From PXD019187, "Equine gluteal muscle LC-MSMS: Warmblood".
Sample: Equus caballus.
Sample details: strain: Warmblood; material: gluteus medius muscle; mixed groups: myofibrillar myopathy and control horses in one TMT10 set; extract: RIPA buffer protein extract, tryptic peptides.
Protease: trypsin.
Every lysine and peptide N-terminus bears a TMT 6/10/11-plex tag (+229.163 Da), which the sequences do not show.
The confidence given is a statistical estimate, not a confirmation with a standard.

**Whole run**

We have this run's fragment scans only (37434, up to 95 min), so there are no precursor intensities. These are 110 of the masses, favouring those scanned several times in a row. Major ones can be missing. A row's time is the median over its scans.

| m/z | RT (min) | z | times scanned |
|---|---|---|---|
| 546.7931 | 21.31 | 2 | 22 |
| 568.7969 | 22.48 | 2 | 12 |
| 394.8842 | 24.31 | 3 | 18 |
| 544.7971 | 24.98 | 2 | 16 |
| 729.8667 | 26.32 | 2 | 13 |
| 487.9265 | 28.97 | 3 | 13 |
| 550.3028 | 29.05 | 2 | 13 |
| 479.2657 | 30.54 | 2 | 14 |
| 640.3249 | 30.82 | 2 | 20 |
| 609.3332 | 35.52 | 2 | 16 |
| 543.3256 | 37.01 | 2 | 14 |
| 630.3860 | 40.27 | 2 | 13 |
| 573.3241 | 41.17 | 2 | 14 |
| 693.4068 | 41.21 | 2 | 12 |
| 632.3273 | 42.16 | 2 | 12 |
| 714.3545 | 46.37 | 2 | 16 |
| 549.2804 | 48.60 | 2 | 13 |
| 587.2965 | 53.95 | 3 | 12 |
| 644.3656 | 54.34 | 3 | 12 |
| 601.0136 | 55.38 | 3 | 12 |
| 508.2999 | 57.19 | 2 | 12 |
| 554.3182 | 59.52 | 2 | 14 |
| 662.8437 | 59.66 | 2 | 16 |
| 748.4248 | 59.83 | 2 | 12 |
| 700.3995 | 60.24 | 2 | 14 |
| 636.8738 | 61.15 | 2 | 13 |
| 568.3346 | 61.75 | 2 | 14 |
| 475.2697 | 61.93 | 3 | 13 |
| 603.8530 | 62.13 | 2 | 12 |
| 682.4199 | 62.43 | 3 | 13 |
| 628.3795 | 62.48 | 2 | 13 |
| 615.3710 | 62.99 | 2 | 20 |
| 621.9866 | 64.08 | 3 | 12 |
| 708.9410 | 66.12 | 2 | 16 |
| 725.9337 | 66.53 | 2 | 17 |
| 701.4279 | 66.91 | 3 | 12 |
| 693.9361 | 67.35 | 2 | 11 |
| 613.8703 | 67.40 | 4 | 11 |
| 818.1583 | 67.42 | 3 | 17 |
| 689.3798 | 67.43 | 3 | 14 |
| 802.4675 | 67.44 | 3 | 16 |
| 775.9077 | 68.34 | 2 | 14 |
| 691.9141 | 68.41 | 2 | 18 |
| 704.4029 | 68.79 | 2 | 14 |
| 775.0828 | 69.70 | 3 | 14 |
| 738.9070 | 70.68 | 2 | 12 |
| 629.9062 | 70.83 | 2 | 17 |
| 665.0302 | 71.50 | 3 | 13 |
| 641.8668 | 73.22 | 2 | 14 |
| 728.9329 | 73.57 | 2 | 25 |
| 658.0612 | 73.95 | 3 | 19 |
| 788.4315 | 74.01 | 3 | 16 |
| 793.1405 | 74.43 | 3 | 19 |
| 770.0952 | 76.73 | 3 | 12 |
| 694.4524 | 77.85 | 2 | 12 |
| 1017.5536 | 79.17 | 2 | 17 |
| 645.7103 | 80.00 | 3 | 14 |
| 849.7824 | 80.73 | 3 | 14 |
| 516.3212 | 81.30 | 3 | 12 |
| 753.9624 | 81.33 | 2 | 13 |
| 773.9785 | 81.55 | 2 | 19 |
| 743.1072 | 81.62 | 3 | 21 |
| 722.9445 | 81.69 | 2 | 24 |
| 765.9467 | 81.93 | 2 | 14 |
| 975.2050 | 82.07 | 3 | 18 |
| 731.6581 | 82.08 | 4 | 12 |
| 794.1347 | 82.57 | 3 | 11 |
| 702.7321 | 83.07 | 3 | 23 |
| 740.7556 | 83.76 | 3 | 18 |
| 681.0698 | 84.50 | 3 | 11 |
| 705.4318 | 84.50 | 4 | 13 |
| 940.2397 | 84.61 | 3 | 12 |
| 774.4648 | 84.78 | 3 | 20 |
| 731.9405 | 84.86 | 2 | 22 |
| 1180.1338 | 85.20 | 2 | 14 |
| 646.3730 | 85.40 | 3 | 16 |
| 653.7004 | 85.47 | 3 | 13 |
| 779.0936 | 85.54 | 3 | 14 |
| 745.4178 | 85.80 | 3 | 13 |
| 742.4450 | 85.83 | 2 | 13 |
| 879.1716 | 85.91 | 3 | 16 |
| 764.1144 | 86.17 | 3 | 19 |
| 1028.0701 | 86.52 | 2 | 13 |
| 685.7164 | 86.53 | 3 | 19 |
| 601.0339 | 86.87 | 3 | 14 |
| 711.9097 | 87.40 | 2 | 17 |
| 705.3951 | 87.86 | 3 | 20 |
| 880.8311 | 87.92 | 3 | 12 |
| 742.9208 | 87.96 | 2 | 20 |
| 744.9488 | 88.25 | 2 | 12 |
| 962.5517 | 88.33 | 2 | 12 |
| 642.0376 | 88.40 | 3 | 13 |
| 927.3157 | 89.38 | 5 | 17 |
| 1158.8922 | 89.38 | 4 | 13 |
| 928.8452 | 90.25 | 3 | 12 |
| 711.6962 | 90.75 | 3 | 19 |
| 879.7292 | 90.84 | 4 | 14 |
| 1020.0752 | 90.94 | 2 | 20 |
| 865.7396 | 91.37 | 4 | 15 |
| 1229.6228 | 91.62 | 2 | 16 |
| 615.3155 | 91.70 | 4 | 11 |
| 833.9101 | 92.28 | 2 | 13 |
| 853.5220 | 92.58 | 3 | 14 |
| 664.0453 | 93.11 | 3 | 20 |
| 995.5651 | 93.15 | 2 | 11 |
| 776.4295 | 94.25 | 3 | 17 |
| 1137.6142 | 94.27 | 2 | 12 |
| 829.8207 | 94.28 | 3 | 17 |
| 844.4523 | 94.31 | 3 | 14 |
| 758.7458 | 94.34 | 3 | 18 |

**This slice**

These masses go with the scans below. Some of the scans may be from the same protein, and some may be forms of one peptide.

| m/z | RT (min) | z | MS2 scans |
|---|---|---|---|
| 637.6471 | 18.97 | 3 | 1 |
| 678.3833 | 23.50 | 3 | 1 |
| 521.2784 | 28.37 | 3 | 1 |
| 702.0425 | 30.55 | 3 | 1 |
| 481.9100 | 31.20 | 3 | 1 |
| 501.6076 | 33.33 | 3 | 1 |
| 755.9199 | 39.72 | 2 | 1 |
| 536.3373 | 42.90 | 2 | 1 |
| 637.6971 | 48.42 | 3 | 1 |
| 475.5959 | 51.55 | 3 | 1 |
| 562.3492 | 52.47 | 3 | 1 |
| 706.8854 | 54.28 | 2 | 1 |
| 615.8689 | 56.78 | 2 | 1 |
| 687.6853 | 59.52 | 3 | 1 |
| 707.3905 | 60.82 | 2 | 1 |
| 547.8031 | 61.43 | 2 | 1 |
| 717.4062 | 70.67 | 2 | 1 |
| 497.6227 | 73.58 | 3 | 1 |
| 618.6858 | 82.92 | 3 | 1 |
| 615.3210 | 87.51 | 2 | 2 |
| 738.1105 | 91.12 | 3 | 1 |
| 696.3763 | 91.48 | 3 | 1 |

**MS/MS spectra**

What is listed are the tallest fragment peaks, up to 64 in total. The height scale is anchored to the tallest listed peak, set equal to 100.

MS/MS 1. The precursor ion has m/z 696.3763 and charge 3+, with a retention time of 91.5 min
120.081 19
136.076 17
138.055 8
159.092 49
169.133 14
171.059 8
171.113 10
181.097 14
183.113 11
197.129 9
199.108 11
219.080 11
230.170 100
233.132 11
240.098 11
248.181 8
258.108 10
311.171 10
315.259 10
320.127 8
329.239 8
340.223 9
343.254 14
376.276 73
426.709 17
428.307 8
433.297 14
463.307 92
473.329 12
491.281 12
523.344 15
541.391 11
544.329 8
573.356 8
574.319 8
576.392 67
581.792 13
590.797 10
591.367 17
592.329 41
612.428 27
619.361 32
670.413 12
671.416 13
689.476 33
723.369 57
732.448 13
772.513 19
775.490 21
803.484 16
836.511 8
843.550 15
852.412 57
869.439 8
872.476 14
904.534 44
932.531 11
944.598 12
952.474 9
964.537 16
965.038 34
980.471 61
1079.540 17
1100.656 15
Fragment matches:
376.276 y1
463.307 y2
576.392 y3
689.476 y4
836.511 y5
491.281 b2
592.329 b3
723.369 b4
852.412 b5
980.471 b6
1079.540 b7
772.513 y5-CH4SO
843.550 y6-CH4SO
944.598 y7-CH4SO
574.319 b3-H2O
952.474 a6
219.080 internal AM[Oxidation]
240.098 internal EQ-H2O
258.108 internal EQ
320.127 internal TAM[Oxidation]
120.081 imm F
230.170 whole tag
Proposed peptide: NFTMEQVTAM[Oxidation]LLSK
Confidence: 0.99
Runners-up: none in contention
Source protein: Heat shock 70 kDa protein 4 (HSPA4, F6YZJ4)

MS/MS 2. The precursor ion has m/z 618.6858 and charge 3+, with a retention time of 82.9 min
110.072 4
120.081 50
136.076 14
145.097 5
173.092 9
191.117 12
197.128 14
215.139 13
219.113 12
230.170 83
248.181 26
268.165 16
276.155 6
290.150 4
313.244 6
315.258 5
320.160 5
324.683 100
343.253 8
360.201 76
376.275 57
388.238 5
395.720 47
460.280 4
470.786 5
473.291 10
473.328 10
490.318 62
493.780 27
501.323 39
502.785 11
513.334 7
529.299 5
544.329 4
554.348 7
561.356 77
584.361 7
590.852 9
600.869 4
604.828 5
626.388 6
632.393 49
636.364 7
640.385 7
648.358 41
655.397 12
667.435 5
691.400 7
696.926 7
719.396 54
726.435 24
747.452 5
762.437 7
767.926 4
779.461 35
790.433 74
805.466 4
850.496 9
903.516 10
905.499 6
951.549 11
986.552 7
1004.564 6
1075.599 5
Fragment matches:
376.275 y1
490.318 y2
561.356 y3
632.393 y4
779.461 y5
850.496 y6
951.549 y7
388.238 b2
501.323 b3
648.358 b4
719.396 b5
790.433 b6
903.516 b7
1004.564 b8
1075.599 b9
473.291 y2-NH3
544.329 y3-NH3
584.361 b4-CH4SO
655.397 b5-CH4SO
726.435 b6-CH4SO
986.552 b8-H2O
473.328 a3
691.400 a5
762.437 a6
145.097 internal TA-CO
173.092 internal TA
191.117 internal AF-CO
197.128 internal IT-H2O
215.139 internal IT
219.113 internal AF
290.150 internal AFA
320.160 internal TAF
120.081 imm F
230.170 whole tag
Proposed peptide: TGIM[Oxidation]AAITAFAANK
Confidence: 0.99
Runners-up: none in contention
Source protein: Aldehyde oxidase 1 (F7DBR0)

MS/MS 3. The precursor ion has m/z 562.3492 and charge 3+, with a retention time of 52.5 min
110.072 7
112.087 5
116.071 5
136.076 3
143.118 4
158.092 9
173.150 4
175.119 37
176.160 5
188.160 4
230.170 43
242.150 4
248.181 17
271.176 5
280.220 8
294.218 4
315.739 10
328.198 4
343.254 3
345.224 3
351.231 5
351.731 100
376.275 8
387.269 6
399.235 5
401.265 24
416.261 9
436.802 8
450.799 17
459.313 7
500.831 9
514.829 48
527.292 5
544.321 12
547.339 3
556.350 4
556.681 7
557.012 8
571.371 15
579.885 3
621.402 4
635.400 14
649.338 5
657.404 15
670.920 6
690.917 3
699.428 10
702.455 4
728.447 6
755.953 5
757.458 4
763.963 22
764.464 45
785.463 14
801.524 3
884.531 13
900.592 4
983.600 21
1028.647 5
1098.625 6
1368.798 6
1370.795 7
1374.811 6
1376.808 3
Fragment matches:
175.119 y1
345.224 y3
416.261 y4
544.321 y5
657.404 y6
785.463 y7
884.531 y8
983.600 y9
1098.625 y10
294.218 b1²⁺
702.455 b2
351.731 b2²⁺
801.524 b3
401.265 b3²⁺
900.592 b4
450.799 b4²⁺
1028.647 b5
514.829 b5²⁺
571.371 b6²⁺
635.400 b7²⁺
670.920 b8²⁺
699.428 b9²⁺
158.092 y1-NH3
271.176 y2-NH3
328.198 y3-NH3
399.235 y4-NH3
527.292 y5-NH3
690.917 b9-NH3²⁺
556.350 prec-H2O³⁺
556.681 prec-NH3³⁺
242.150 internal QI
112.087 imm R-NH3
230.170 whole tag
557.012 prec-NH3³⁺ 13C
Proposed peptide: KDVVQIQAGLR
Confidence: 0.99
Runners-up: none in contention
Source protein: Voltage-dependent L-type calcium channel subunit alpha (CACNA1S, A0A9L0TDV1)

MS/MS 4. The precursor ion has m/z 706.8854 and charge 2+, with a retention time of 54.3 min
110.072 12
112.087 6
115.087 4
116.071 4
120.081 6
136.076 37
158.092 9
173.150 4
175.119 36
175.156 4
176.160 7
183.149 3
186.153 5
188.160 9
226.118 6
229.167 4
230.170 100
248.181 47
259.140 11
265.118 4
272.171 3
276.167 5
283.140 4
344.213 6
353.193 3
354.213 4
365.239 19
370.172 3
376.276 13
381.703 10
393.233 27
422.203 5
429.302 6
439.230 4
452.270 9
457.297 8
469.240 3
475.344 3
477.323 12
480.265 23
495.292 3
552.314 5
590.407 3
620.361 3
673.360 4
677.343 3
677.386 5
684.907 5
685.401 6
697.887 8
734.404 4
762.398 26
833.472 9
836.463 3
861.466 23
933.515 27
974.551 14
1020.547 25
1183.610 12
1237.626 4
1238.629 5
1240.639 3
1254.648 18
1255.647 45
Fragment matches:
175.119 y1
276.167 y2
439.230 y3
552.314 y4
836.463 y7
933.515 y8
1020.547 y9
393.233 b1
480.265 b2
762.398 b5
861.466 b6
974.551 b7
158.092 y1-NH3
259.140 y2-NH3
422.203 y3-NH3
365.239 a1
452.270 a2
734.404 a5
833.472 a6
697.887 prec-H2O²⁺
226.118 internal PQ
265.118 internal YT
283.140 internal PQG
370.172 internal SPQG
495.292 internal PQGVL
112.087 imm R-NH3
136.076 imm Y
230.170 whole tag
Proposed peptide: YSPQGVLYTR
Confidence: 0.99
Runners-up: none in contention
Source protein: Aldehyde oxidase 1 (F7DBR0)

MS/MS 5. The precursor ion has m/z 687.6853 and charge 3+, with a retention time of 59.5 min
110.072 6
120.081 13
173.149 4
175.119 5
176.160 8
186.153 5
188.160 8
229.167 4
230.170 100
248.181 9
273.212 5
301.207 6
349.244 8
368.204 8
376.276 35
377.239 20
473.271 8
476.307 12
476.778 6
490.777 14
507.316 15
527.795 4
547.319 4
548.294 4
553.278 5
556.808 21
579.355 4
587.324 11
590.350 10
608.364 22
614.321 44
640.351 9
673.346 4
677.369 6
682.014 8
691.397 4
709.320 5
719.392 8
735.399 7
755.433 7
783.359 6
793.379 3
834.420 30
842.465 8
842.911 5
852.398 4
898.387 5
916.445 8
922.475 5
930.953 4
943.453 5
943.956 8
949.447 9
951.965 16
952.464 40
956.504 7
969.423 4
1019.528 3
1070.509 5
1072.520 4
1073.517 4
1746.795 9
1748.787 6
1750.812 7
Fragment matches:
376.276 y1
507.316 y2
608.364 y3
755.433 y4
842.465 y5
956.504 y6
556.808 y7²⁺
614.321 y8²⁺
793.379 y11²⁺
842.911 y12²⁺
377.239 b1
476.307 b2
590.350 b3
719.392 b4
834.420 b5
949.447 b6
553.278 b7²⁺
548.294 y7-NH3²⁺
349.244 a1
691.397 a4
682.014 prec-NH3³⁺
120.081 imm F
230.170 whole tag
Proposed peptide: FVNEDDRNSFTMK
Confidence: 0.99
Runners-up: none in contention
Source protein: Heat shock 70 kDa protein 4 (HSPA4, F6YZJ4)

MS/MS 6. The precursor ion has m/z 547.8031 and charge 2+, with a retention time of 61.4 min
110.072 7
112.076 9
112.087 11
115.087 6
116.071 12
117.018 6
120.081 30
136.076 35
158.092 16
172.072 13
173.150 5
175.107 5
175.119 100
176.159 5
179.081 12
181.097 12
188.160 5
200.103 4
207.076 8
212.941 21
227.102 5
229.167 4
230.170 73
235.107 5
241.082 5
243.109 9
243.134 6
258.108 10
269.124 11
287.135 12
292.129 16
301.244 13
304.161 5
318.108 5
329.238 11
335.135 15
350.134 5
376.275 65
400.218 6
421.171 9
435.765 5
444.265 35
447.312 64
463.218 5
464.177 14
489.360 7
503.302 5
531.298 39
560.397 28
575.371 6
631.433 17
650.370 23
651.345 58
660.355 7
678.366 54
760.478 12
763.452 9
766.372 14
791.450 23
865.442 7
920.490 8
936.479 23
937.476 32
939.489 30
Fragment matches:
175.119 y1
304.161 y2
651.345 y5
766.372 y6
329.238 b1
444.265 b2
531.298 b3
678.366 b4
791.450 b5
920.490 b6
158.092 y1-NH3
287.135 y2-NH3
400.218 y3-NH3
660.355 b4-H2O
301.244 a1
503.302 a3
650.370 a4
763.452 a5
350.134 internal DSF
463.218 internal DSFL
112.087 imm R-NH3
120.081 imm F
230.170 whole tag
Proposed peptide: VDSFLER
Confidence: 0.99
Runners-up: none in contention
Source protein: Voltage-dependent L-type calcium channel subunit alpha (CACNA1S, A0A9L0TDV1)

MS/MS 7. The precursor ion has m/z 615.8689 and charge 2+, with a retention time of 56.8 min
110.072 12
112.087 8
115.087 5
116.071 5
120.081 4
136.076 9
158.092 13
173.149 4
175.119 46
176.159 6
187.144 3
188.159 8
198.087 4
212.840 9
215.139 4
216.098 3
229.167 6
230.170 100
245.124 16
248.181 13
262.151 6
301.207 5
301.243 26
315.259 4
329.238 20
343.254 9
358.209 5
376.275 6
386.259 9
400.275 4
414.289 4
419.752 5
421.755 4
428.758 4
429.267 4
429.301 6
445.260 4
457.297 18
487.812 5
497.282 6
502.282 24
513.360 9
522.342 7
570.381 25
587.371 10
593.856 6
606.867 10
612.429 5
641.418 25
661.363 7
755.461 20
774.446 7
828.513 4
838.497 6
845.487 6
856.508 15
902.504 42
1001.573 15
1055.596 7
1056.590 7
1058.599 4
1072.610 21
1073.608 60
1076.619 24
Fragment matches:
175.119 y1
262.151 y2
661.363 y6
774.446 y7
845.487 y8
902.504 y9
329.238 b1
386.259 b2
457.297 b3
570.381 b4
641.418 b5
755.461 b6
856.508 b7
158.092 y1-NH3
245.124 y2-NH3
358.209 y3-NH3
838.497 b7-H2O
301.243 a1
429.301 a3
828.513 a7
606.867 prec-H2O²⁺
187.144 internal TL-CO
198.087 internal NT-H2O
215.139 internal TL
216.098 internal NT
112.087 imm R-NH3
230.170 whole tag
Proposed peptide: VGALANTLSR
Confidence: 0.99
Runners-up: none in contention
Source protein: Perilipin (PLIN1, F6ZV00)

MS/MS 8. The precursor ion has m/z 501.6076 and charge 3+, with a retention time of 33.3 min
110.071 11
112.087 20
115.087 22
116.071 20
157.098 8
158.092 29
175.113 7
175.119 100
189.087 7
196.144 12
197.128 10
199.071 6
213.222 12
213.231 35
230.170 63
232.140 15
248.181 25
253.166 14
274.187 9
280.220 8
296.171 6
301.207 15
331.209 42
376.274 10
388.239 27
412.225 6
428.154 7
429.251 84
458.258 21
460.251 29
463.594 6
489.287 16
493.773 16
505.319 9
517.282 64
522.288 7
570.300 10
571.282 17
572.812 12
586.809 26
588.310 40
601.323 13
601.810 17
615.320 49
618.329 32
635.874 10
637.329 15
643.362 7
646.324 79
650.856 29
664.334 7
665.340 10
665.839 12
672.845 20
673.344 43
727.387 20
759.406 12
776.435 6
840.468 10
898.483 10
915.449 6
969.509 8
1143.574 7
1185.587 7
Fragment matches:
175.119 y1
274.187 y2
331.209 y3
460.251 y4
588.310 y5
429.251 y7²⁺
493.773 y8²⁺
601.810 y10²⁺
301.207 b1
388.239 b2
517.282 b3
646.324 b4
759.406 b5
458.258 b6²⁺
522.288 b7²⁺
586.809 b8²⁺
615.320 b9²⁺
158.092 y1-NH3
570.300 y5-H2O
571.282 y5-NH3
727.387 y6-NH3
840.468 y7-NH3
969.509 y8-NH3
1185.587 y10-NH3
898.483 b6-NH3
489.287 a3
618.329 a4
157.098 internal GV
112.087 imm R-NH3
230.170 whole tag
Proposed peptide: ASEELRQEGVR
Confidence: 0.99
Runners-up: none in contention
Source protein: Collagen alpha-3(VI) chain (COL6A3, F6QAT0)

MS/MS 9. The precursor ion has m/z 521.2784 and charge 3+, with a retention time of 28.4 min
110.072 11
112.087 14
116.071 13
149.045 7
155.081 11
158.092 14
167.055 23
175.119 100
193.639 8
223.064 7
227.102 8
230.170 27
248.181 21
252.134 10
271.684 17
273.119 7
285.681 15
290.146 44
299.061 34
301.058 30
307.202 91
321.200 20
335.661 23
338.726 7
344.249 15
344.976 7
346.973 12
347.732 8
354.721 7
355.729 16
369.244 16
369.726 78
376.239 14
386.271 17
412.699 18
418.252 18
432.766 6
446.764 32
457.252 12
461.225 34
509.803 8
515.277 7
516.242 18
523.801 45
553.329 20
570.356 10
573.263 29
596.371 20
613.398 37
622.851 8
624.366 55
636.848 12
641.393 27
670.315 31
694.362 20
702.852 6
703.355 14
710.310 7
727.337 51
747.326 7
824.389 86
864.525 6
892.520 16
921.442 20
Fragment matches:
175.119 y1
290.146 y2
516.242 y4
573.263 y5
670.315 y6
335.661 y6²⁺
727.337 y7
824.389 y8
412.699 y8²⁺
921.442 y9
461.225 y9²⁺
386.271 b1
193.639 b1²⁺
570.356 b3
285.681 b3²⁺
641.393 b4
321.200 b4²⁺
369.726 b5²⁺
418.252 b6²⁺
892.520 b7
446.764 b7²⁺
523.801 b9²⁺
636.848 b11²⁺
694.362 b12²⁺
158.092 y1-NH3
273.119 y2-NH3
710.310 y7-NH3
553.329 b3-NH3
624.366 b4-NH3
613.398 a4
864.525 a7
515.277 prec-H2O³⁺
155.081 internal PG
227.102 internal PE
252.134 internal PPG
112.087 imm R-NH3
230.170 whole tag
Proposed peptide: RPSAPPGPGPEDR
Confidence: 0.99
Runners-up: none in contention
Source protein: Perilipin (PLIN1, F6ZV00)

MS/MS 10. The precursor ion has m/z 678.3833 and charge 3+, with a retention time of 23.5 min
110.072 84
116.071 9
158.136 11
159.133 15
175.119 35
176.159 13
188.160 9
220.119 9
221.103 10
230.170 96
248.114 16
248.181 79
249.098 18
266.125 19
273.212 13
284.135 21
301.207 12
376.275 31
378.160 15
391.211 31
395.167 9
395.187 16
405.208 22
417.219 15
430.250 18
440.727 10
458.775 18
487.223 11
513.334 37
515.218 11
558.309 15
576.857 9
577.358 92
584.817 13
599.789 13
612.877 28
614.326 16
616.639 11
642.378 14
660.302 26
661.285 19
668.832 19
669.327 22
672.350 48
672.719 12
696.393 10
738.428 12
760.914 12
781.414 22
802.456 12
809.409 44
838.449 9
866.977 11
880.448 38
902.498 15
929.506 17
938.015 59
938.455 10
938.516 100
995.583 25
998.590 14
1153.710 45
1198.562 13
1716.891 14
Fragment matches:
376.275 y1
513.334 y2
642.378 y3
1153.710 y6
577.358 y6²⁺
612.877 y7²⁺
738.428 y10²⁺
802.456 y12²⁺
866.977 y13²⁺
301.207 b1
430.250 b2
558.309 b4
672.350 b6
809.409 b7
405.208 b7²⁺
880.448 b8
440.727 b8²⁺
696.393 b11²⁺
760.914 b12²⁺
273.212 a1
781.414 a7
672.719 prec-NH3³⁺
266.125 internal GHA
110.072 imm H
230.170 whole tag
Proposed peptide: AEGAGGHAPGKEHK
Confidence: 0.99
Runners-up: none in contention
Source protein: 5'-AMP-activated protein kinase subunit beta-1 (PRKAB2, F6UUV8)

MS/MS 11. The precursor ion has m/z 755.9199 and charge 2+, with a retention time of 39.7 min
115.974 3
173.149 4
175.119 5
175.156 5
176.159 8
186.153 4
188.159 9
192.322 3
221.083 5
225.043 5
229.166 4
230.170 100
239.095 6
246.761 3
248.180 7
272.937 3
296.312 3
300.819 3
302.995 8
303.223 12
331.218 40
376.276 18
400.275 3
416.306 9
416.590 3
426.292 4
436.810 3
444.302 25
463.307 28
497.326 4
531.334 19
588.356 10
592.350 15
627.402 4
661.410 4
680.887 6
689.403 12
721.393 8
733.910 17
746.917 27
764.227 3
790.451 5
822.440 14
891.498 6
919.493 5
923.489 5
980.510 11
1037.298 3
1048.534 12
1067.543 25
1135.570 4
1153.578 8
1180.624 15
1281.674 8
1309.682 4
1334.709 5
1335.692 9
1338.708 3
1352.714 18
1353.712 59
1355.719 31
Fragment matches:
376.276 y1
463.307 y2
592.350 y3
721.393 y4
822.440 y5
923.489 y6
980.510 y7
1067.543 y8
1180.624 y9
331.218 b1
444.302 b2
531.334 b3
588.356 b4
689.403 b5
790.451 b6
919.493 b7
1048.534 b8
1135.570 b9
426.292 b2-H2O
303.223 a1
416.306 a2
661.410 a5
891.498 a7
746.917 prec-H2O²⁺
230.170 whole tag
Proposed peptide: TLSGTTEESK
Confidence: 0.99
Runners-up: none in contention
Source protein: Collagen alpha-3(VI) chain (COL6A3, F6QAT0)

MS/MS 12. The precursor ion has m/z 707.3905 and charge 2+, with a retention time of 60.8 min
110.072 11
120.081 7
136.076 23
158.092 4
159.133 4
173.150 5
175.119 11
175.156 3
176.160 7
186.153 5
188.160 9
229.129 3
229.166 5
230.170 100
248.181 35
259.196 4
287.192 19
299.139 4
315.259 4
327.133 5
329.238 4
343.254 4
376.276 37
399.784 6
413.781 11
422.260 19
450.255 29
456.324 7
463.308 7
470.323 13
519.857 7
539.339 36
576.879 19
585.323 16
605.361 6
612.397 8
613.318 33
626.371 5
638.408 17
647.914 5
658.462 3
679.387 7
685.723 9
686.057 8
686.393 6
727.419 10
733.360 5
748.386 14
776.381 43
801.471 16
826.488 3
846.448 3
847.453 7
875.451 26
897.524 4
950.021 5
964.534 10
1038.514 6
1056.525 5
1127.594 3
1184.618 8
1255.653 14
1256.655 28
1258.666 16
Fragment matches:
376.276 y1
539.339 y2
638.408 y3
801.471 y4
964.534 y5
1127.594 y6
287.192 b1
450.255 b2
613.318 b3
776.381 b4
875.451 b5
1038.514 b6
259.196 a1
422.260 a2
585.323 a3
748.386 a4
847.453 a5
299.139 internal YY-CO
327.133 internal YY
136.076 imm Y
230.170 whole tag
Proposed peptide: GYYYVYK
Confidence: 0.99
Runners-up: none in contention
Source protein: Voltage-dependent L-type calcium channel subunit alpha (CACNA1S, A0A9L0TDV1)

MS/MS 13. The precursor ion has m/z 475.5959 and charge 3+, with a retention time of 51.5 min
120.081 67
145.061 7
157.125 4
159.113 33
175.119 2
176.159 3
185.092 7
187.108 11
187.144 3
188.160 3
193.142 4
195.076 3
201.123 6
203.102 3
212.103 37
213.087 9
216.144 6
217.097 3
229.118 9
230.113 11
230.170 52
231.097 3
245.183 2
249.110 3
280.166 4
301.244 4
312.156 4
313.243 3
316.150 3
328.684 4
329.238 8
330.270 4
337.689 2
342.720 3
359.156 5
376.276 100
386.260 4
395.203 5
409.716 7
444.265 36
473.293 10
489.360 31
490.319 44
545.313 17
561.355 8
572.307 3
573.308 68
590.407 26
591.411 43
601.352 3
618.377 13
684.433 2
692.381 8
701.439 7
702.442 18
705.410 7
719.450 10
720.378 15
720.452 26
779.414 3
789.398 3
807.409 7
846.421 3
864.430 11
Fragment matches:
376.276 y1
490.319 y2
561.355 y3
618.377 y4
705.410 y5
329.238 b1
444.265 b2
573.308 b3
720.378 b4
807.409 b5
864.430 b6
473.293 y2-NH3
601.352 y4-NH3
789.398 b5-H2O
846.421 b6-H2O
301.244 a1
545.313 a3
692.381 a4
779.414 a5
145.061 internal SG
120.081 imm F
230.170 whole tag
Proposed peptide: VDEFSGANK
Confidence: 0.99
Runners-up: none in contention
Source protein: Thioredoxin (TXN, O97508)

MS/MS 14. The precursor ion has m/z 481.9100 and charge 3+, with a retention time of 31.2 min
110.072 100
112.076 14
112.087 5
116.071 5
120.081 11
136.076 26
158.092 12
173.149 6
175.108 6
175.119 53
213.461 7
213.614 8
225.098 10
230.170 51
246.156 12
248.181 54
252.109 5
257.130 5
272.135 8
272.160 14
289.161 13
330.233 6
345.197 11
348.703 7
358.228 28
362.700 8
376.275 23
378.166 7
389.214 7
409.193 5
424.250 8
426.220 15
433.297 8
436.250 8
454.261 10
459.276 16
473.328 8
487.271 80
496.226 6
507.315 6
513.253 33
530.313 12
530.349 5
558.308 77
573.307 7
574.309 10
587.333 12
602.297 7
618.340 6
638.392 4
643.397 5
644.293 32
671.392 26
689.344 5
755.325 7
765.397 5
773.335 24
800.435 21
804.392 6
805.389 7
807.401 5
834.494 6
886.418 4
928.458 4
Fragment matches:
175.119 y1
289.161 y2
426.220 y3
213.614 y3²⁺
513.253 y4
257.130 y4²⁺
644.293 y5
773.335 y6
886.418 y7
358.228 b1
487.271 b2
558.308 b3
671.392 b4
800.435 b5
158.092 y1-NH3
272.135 y2-NH3
409.193 y3-NH3
496.226 y4-NH3
755.325 y6-H2O
378.166 y6-H2O²⁺
330.233 a1
459.276 a2
530.313 a3
643.397 a4
225.098 internal SH
252.109 internal HN
110.072 imm H
112.087 imm R-NH3
230.170 whole tag
Proposed peptide: QEALEMSHNR
Confidence: 0.99
Runners-up: none in contention
Source protein: ClpB family mitochondrial disaggregase (CLPB, A0A5F5Q008)

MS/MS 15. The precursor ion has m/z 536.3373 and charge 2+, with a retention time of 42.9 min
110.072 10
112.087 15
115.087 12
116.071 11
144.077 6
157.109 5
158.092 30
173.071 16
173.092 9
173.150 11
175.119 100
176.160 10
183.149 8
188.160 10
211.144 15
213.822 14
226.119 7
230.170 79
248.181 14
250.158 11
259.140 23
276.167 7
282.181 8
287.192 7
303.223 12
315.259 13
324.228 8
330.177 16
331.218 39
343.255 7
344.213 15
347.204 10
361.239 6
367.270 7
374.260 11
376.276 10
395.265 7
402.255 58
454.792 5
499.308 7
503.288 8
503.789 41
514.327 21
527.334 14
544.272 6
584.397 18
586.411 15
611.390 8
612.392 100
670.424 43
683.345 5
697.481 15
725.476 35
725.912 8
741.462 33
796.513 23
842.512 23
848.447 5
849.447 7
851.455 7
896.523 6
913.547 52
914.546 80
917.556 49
Fragment matches:
175.119 y1
276.167 y2
347.204 y3
287.192 y5²⁺
670.424 y6
741.462 y7
331.218 b1
402.255 b2
499.308 b3
612.392 b4
725.476 b5
796.513 b6
157.109 y1-H2O
158.092 y1-NH3
259.140 y2-NH3
330.177 y3-NH3
303.223 a1
374.260 a2
584.397 a4
697.481 a5
527.334 prec-H2O²⁺
173.092 internal AT
183.149 internal PL-CO
211.144 internal PL
282.181 internal APL
324.228 internal PLI
395.265 internal APLI
112.087 imm R-NH3
230.170 whole tag
Proposed peptide: TAPLIATR
Confidence: 0.99
Runners-up: none in contention
Source protein: Alpha-1-syntrophin (SNTA1, F6V2J7)

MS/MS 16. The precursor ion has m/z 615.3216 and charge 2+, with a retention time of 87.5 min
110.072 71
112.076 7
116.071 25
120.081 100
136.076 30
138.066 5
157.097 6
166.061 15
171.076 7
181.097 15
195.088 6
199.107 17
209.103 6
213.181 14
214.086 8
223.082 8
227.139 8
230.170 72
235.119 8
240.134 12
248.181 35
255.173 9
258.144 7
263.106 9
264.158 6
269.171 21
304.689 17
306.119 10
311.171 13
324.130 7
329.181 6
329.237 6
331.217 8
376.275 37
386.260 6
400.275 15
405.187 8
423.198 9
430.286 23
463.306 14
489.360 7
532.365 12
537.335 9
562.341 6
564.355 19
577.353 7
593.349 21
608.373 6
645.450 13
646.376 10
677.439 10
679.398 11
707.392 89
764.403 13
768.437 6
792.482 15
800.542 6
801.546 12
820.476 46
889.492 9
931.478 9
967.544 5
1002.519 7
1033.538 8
Fragment matches:
116.071 y1
263.106 y2
331.217 b1
430.286 b2
593.349 b3
707.392 b4
820.476 b5
967.544 b6
199.107 y2-CH4SO
679.398 a4
792.482 a5
120.081 imm F
136.076 imm Y
230.170 whole tag
Proposed peptide: TVYNLFM[Oxidation]P
Confidence: 0.99
Runners-up: none in contention
Source protein: glutathione transferase (GSTA4, A0A3Q2GXS6)

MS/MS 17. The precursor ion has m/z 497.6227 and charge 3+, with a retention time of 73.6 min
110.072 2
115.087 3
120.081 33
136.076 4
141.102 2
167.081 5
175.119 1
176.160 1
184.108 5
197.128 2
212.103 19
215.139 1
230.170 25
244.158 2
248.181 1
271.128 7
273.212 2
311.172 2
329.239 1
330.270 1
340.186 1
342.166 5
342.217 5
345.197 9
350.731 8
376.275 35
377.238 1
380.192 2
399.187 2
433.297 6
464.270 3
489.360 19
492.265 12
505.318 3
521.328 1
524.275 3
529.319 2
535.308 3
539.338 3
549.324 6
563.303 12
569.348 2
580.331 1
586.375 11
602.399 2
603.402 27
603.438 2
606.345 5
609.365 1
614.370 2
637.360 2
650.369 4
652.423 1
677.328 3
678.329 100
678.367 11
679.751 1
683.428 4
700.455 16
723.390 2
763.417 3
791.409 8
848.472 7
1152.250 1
Fragment matches:
376.275 y1
489.360 y2
603.402 y3
700.455 y4
350.731 y4²⁺
345.197 b1
492.265 b2
563.303 b3
678.329 b4
791.409 b5
586.375 y3-NH3
683.428 y4-NH3
342.217 y4-NH3²⁺
464.270 a2
535.308 a3
763.417 a5
184.108 internal PN-CO
212.103 internal PN
120.081 imm F
230.170 whole tag
Proposed peptide: DFADIPNLK
Confidence: 0.99
Runners-up: none in contention
Source protein: Mimecan (OGN, F6PVJ6)

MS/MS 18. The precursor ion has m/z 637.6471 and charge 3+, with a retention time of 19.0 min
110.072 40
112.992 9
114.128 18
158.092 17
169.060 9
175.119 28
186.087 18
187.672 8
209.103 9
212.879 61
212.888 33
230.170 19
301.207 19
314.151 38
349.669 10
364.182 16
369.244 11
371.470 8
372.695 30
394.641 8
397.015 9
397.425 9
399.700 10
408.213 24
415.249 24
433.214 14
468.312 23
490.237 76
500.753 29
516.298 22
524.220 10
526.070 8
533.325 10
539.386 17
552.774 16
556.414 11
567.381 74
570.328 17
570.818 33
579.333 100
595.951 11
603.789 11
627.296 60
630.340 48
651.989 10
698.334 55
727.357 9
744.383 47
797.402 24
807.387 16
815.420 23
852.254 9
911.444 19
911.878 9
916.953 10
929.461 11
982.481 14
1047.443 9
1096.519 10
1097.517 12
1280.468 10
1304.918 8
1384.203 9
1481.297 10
Fragment matches:
175.119 y1
433.214 y4
490.237 y5
627.296 y6
314.151 y6²⁺
698.334 y7
349.669 y7²⁺
797.402 y8
911.444 y9
982.481 y10
1096.519 y11
301.207 b1
415.249 b2
516.298 b3
630.340 b4
744.383 b5
815.420 b6
929.461 b7
158.092 y1-NH3
727.357 b5-NH3
1097.517 b9-NH3
186.087 internal NA
209.103 internal AH
110.072 imm H
230.170 whole tag
Proposed peptide: ANTNNANANVAHGSGNR
Confidence: 0.99
Runners-up: none in contention
Source protein: Voltage-dependent L-type calcium channel subunit alpha (CACNA1S, A0A9L0TDV1)

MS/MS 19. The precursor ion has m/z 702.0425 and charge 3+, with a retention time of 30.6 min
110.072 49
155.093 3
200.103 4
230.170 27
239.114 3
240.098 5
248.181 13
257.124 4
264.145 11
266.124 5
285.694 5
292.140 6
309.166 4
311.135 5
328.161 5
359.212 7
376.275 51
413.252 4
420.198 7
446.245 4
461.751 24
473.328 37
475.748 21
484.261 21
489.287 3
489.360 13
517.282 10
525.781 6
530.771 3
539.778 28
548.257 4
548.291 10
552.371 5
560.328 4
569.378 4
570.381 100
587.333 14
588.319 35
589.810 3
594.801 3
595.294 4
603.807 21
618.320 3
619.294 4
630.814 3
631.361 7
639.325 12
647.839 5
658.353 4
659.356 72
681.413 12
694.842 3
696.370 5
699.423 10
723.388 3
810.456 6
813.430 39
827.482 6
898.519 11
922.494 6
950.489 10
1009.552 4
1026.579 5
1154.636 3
Fragment matches:
376.275 y1
473.328 y2
570.381 y3
285.694 y3²⁺
699.423 y4
827.482 y5
898.519 y6
1026.579 y7
1154.636 y8
723.388 y11²⁺
359.212 b1
446.245 b2
517.282 b3
588.319 b4
659.356 b5
813.430 b7
950.489 b8
475.748 b8²⁺
539.778 b9²⁺
603.807 b10²⁺
639.325 b11²⁺
552.371 y3-H2O
681.413 y4-H2O
810.456 y5-NH3
1009.552 y7-NH3
530.771 b9-H2O²⁺
594.801 b10-H2O²⁺
595.294 b10-NH3²⁺
630.814 b11-NH3²⁺
694.842 b12-NH3²⁺
489.287 a3
560.328 a4
631.361 a5
922.494 a8
696.370 prec-NH3³⁺
200.103 internal QA
257.124 internal QQ
266.124 internal HQ
292.140 internal PGH
328.161 internal QQA
420.198 internal PGHQ
548.257 internal PGHQQ
619.294 internal PGHQQA
110.072 imm H
230.170 whole tag
Proposed peptide: ESAAAPGHQQAQEPPK
Confidence: 0.99
Runners-up: none in contention
Source protein: Perilipin (PLIN1, F6ZV00)

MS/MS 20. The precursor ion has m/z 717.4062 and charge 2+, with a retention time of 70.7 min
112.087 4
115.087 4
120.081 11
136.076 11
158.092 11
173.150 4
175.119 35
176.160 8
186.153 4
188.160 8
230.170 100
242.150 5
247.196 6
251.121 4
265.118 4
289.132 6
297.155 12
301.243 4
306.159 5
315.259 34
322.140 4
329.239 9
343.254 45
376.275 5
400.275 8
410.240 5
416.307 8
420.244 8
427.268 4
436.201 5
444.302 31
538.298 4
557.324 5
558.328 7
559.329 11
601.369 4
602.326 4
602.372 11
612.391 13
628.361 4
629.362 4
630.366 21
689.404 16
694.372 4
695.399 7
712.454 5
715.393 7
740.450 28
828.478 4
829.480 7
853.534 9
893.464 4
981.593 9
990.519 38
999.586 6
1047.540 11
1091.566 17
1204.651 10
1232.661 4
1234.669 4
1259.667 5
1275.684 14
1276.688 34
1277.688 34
Fragment matches:
175.119 y1
306.159 y2
694.372 y5
893.464 y7
990.519 y8
1091.566 y9
343.254 b1
444.302 b2
612.391 b4
740.450 b5
853.534 b6
981.593 b7
158.092 y1-NH3
289.132 y2-NH3
436.201 y3-NH3
315.259 a1
416.307 a2
712.454 a5
242.150 internal QL
297.155 internal PAQ
410.240 internal PAQL
538.298 internal PAQLQ
112.087 imm R-NH3
120.081 imm F
230.170 whole tag
Proposed peptide: LTPAQLQFMR
Confidence: 0.99
Runners-up: none in contention
Source protein: Cytochrome c oxidase assembly factor 3 (A0A9L0TGJ7)

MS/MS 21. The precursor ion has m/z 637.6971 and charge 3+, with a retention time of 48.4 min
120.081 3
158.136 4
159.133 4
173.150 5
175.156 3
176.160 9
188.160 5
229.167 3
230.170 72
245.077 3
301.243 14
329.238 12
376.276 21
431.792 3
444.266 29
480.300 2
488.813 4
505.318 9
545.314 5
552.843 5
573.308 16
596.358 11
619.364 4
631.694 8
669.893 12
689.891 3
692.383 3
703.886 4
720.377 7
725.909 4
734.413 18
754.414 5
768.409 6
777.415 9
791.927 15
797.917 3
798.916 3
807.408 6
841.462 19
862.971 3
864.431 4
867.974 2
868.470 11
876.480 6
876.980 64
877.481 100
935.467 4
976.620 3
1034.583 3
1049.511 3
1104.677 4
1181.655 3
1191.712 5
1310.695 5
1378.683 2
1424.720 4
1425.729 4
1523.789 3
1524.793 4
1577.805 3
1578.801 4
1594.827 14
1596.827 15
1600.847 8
Against scan 13, the neutral mass is about 486.30 Da heavier. Shared peaks include scan 13's b1, b2, b3, b4, b5, b6 and y1. Shifted by that mass: that scan's y2 to 976.620 (y4 here), y4 to 1104.677 (y6 here), y5 to 1191.712 (y7 here).
Fragment matches:
376.276 y1
505.318 y2
431.792 y3²⁺
976.620 y4
488.813 y4²⁺
1104.677 y6
552.843 y6²⁺
1191.712 y7
596.358 y7²⁺
669.893 y8²⁺
734.413 y9²⁺
791.927 y10²⁺
329.238 b1
444.266 b2
573.308 b3
720.377 b4
807.408 b5
864.431 b6
935.467 b7
1049.511 b8
703.886 b9²⁺
768.409 b10²⁺
480.300 y4-NH3²⁺
301.243 a1
545.314 a3
692.383 a4
631.694 prec-H2O³⁺
120.081 imm F
230.170 whole tag
Proposed peptide: VDEFSGANKEK
Confidence: 0.99
Runners-up: none in contention
Source protein: Thioredoxin (TXN, O97508)

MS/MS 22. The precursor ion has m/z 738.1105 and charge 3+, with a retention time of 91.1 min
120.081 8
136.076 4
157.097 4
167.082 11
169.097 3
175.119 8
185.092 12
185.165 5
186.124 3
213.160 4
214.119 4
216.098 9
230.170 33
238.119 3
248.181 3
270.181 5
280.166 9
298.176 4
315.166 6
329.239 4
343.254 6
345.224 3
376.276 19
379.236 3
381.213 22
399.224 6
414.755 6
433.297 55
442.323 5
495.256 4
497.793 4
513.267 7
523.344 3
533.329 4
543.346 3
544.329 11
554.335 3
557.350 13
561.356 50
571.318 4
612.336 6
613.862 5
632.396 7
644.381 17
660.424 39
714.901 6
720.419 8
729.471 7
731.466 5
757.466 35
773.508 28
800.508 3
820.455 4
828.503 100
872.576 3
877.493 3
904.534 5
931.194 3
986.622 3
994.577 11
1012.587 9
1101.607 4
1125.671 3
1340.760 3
Fragment matches:
376.276 y1
433.297 y2
561.356 y3
660.424 y4
773.508 y5
872.576 y6
986.622 y7
343.254 b1
442.323 b2
557.350 b3
644.381 b4
757.466 b5
828.503 b6
1012.587 b8
1125.671 b9
1340.760 b11
543.346 y3-H2O
877.493 y15-NH3²⁺
994.577 b8-H2O
729.471 a5
800.508 a6
157.097 internal PS-CO
167.082 internal PS-H2O
169.097 internal AP
185.092 internal PS
185.165 internal VL-CO
186.124 internal NV-CO
213.160 internal VL
214.119 internal NV
216.098 internal TN
280.166 internal PSI-H2O
298.176 internal PSI
315.166 internal TNV
399.224 internal PSIT
513.267 internal PSITN
612.336 internal PSITNV
230.170 whole tag
Proposed peptide: LVDSLAPSITNVLVQGK
Confidence: 0.99
Runners-up: none in contention
Source protein: Phosphorylase b kinase regulatory subunit (PHKB, F7CHY6)

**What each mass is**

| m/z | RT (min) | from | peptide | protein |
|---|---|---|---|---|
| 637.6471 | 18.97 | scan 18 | ANTNNANANVAHGSGNR | CACNA1S |
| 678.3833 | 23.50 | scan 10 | AEGAGGHAPGKEHK | PRKAB2 |
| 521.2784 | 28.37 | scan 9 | RPSAPPGPGPEDR | PLIN1 |
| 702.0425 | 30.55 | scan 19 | ESAAAPGHQQAQEPPK | PLIN1 |
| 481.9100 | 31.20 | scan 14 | QEALEMSHNR | CLPB |
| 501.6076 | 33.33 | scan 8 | ASEELRQEGVR | COL6A3 |
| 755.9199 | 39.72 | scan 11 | TLSGTTEESK | COL6A3 |
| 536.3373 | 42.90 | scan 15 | TAPLIATR | SNTA1 |
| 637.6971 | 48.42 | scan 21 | VDEFSGANKEK | TXN |
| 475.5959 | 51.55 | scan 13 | VDEFSGANK | TXN |
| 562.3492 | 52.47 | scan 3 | KDVVQIQAGLR | CACNA1S |
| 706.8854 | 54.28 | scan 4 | YSPQGVLYTR | Aldehyde oxidase 1 (F7DBR0) |
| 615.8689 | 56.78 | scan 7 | VGALANTLSR | PLIN1 |
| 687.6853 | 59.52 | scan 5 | FVNEDDRNSFTMK | HSPA4 |
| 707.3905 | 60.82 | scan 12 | GYYYVYK | CACNA1S |
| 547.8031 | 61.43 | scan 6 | VDSFLER | CACNA1S |
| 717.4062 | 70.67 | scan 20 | LTPAQLQFMR | Cytochrome c oxidase assembly factor 3 (A0A9L0TGJ7) |
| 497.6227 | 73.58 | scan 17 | DFADIPNLK | OGN |
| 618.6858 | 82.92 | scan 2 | TGIM[Oxidation]AAITAFAANK | Aldehyde oxidase 1 (F7DBR0) |
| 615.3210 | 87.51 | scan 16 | TVYNLFM[Oxidation]P | GSTA4 |
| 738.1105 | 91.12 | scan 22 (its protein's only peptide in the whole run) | LVDSLAPSITNVLVQGK | PHKB (rests on one peptide) |
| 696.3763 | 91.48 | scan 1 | NFTMEQVTAM[Oxidation]LLSK | HSPA4 |

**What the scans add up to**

- Scans 1 and 5: 2 peptides of Heat shock 70 kDa protein 4 (HSPA4, F6YZJ4). These scans cover residues 111-124 and 639-651 of its 840 residues.
- Scans 2 and 4: 2 peptides of Aldehyde oxidase 1 (F7DBR0). These scans cover residues 827-840 and 1223-1232 of its 1339 residues.
- Scans 3, 6, 12 and 18: 4 peptides of Voltage-dependent L-type calcium channel subunit alpha (CACNA1S, A0A9L0TDV1). These scans cover residues 1011-1017, 1591-1601, 1649-1655 and 1700-1716 of its 1913 residues.
- Scans 7, 9 and 19: 3 peptides of Perilipin (PLIN1, F6ZV00). These scans cover residues 198-213, 222-231 and 461-473 of its 522 residues.
- Scans 8 and 11: 2 peptides of Collagen alpha-3(VI) chain (COL6A3, F6QAT0). These scans cover residues 601-610 and 1740-1750 of its 2942 residues.
- Scans 13 and 21: 2 peptides of Thioredoxin (TXN, O97508). These scans cover residues 86-96 of its 105 residues.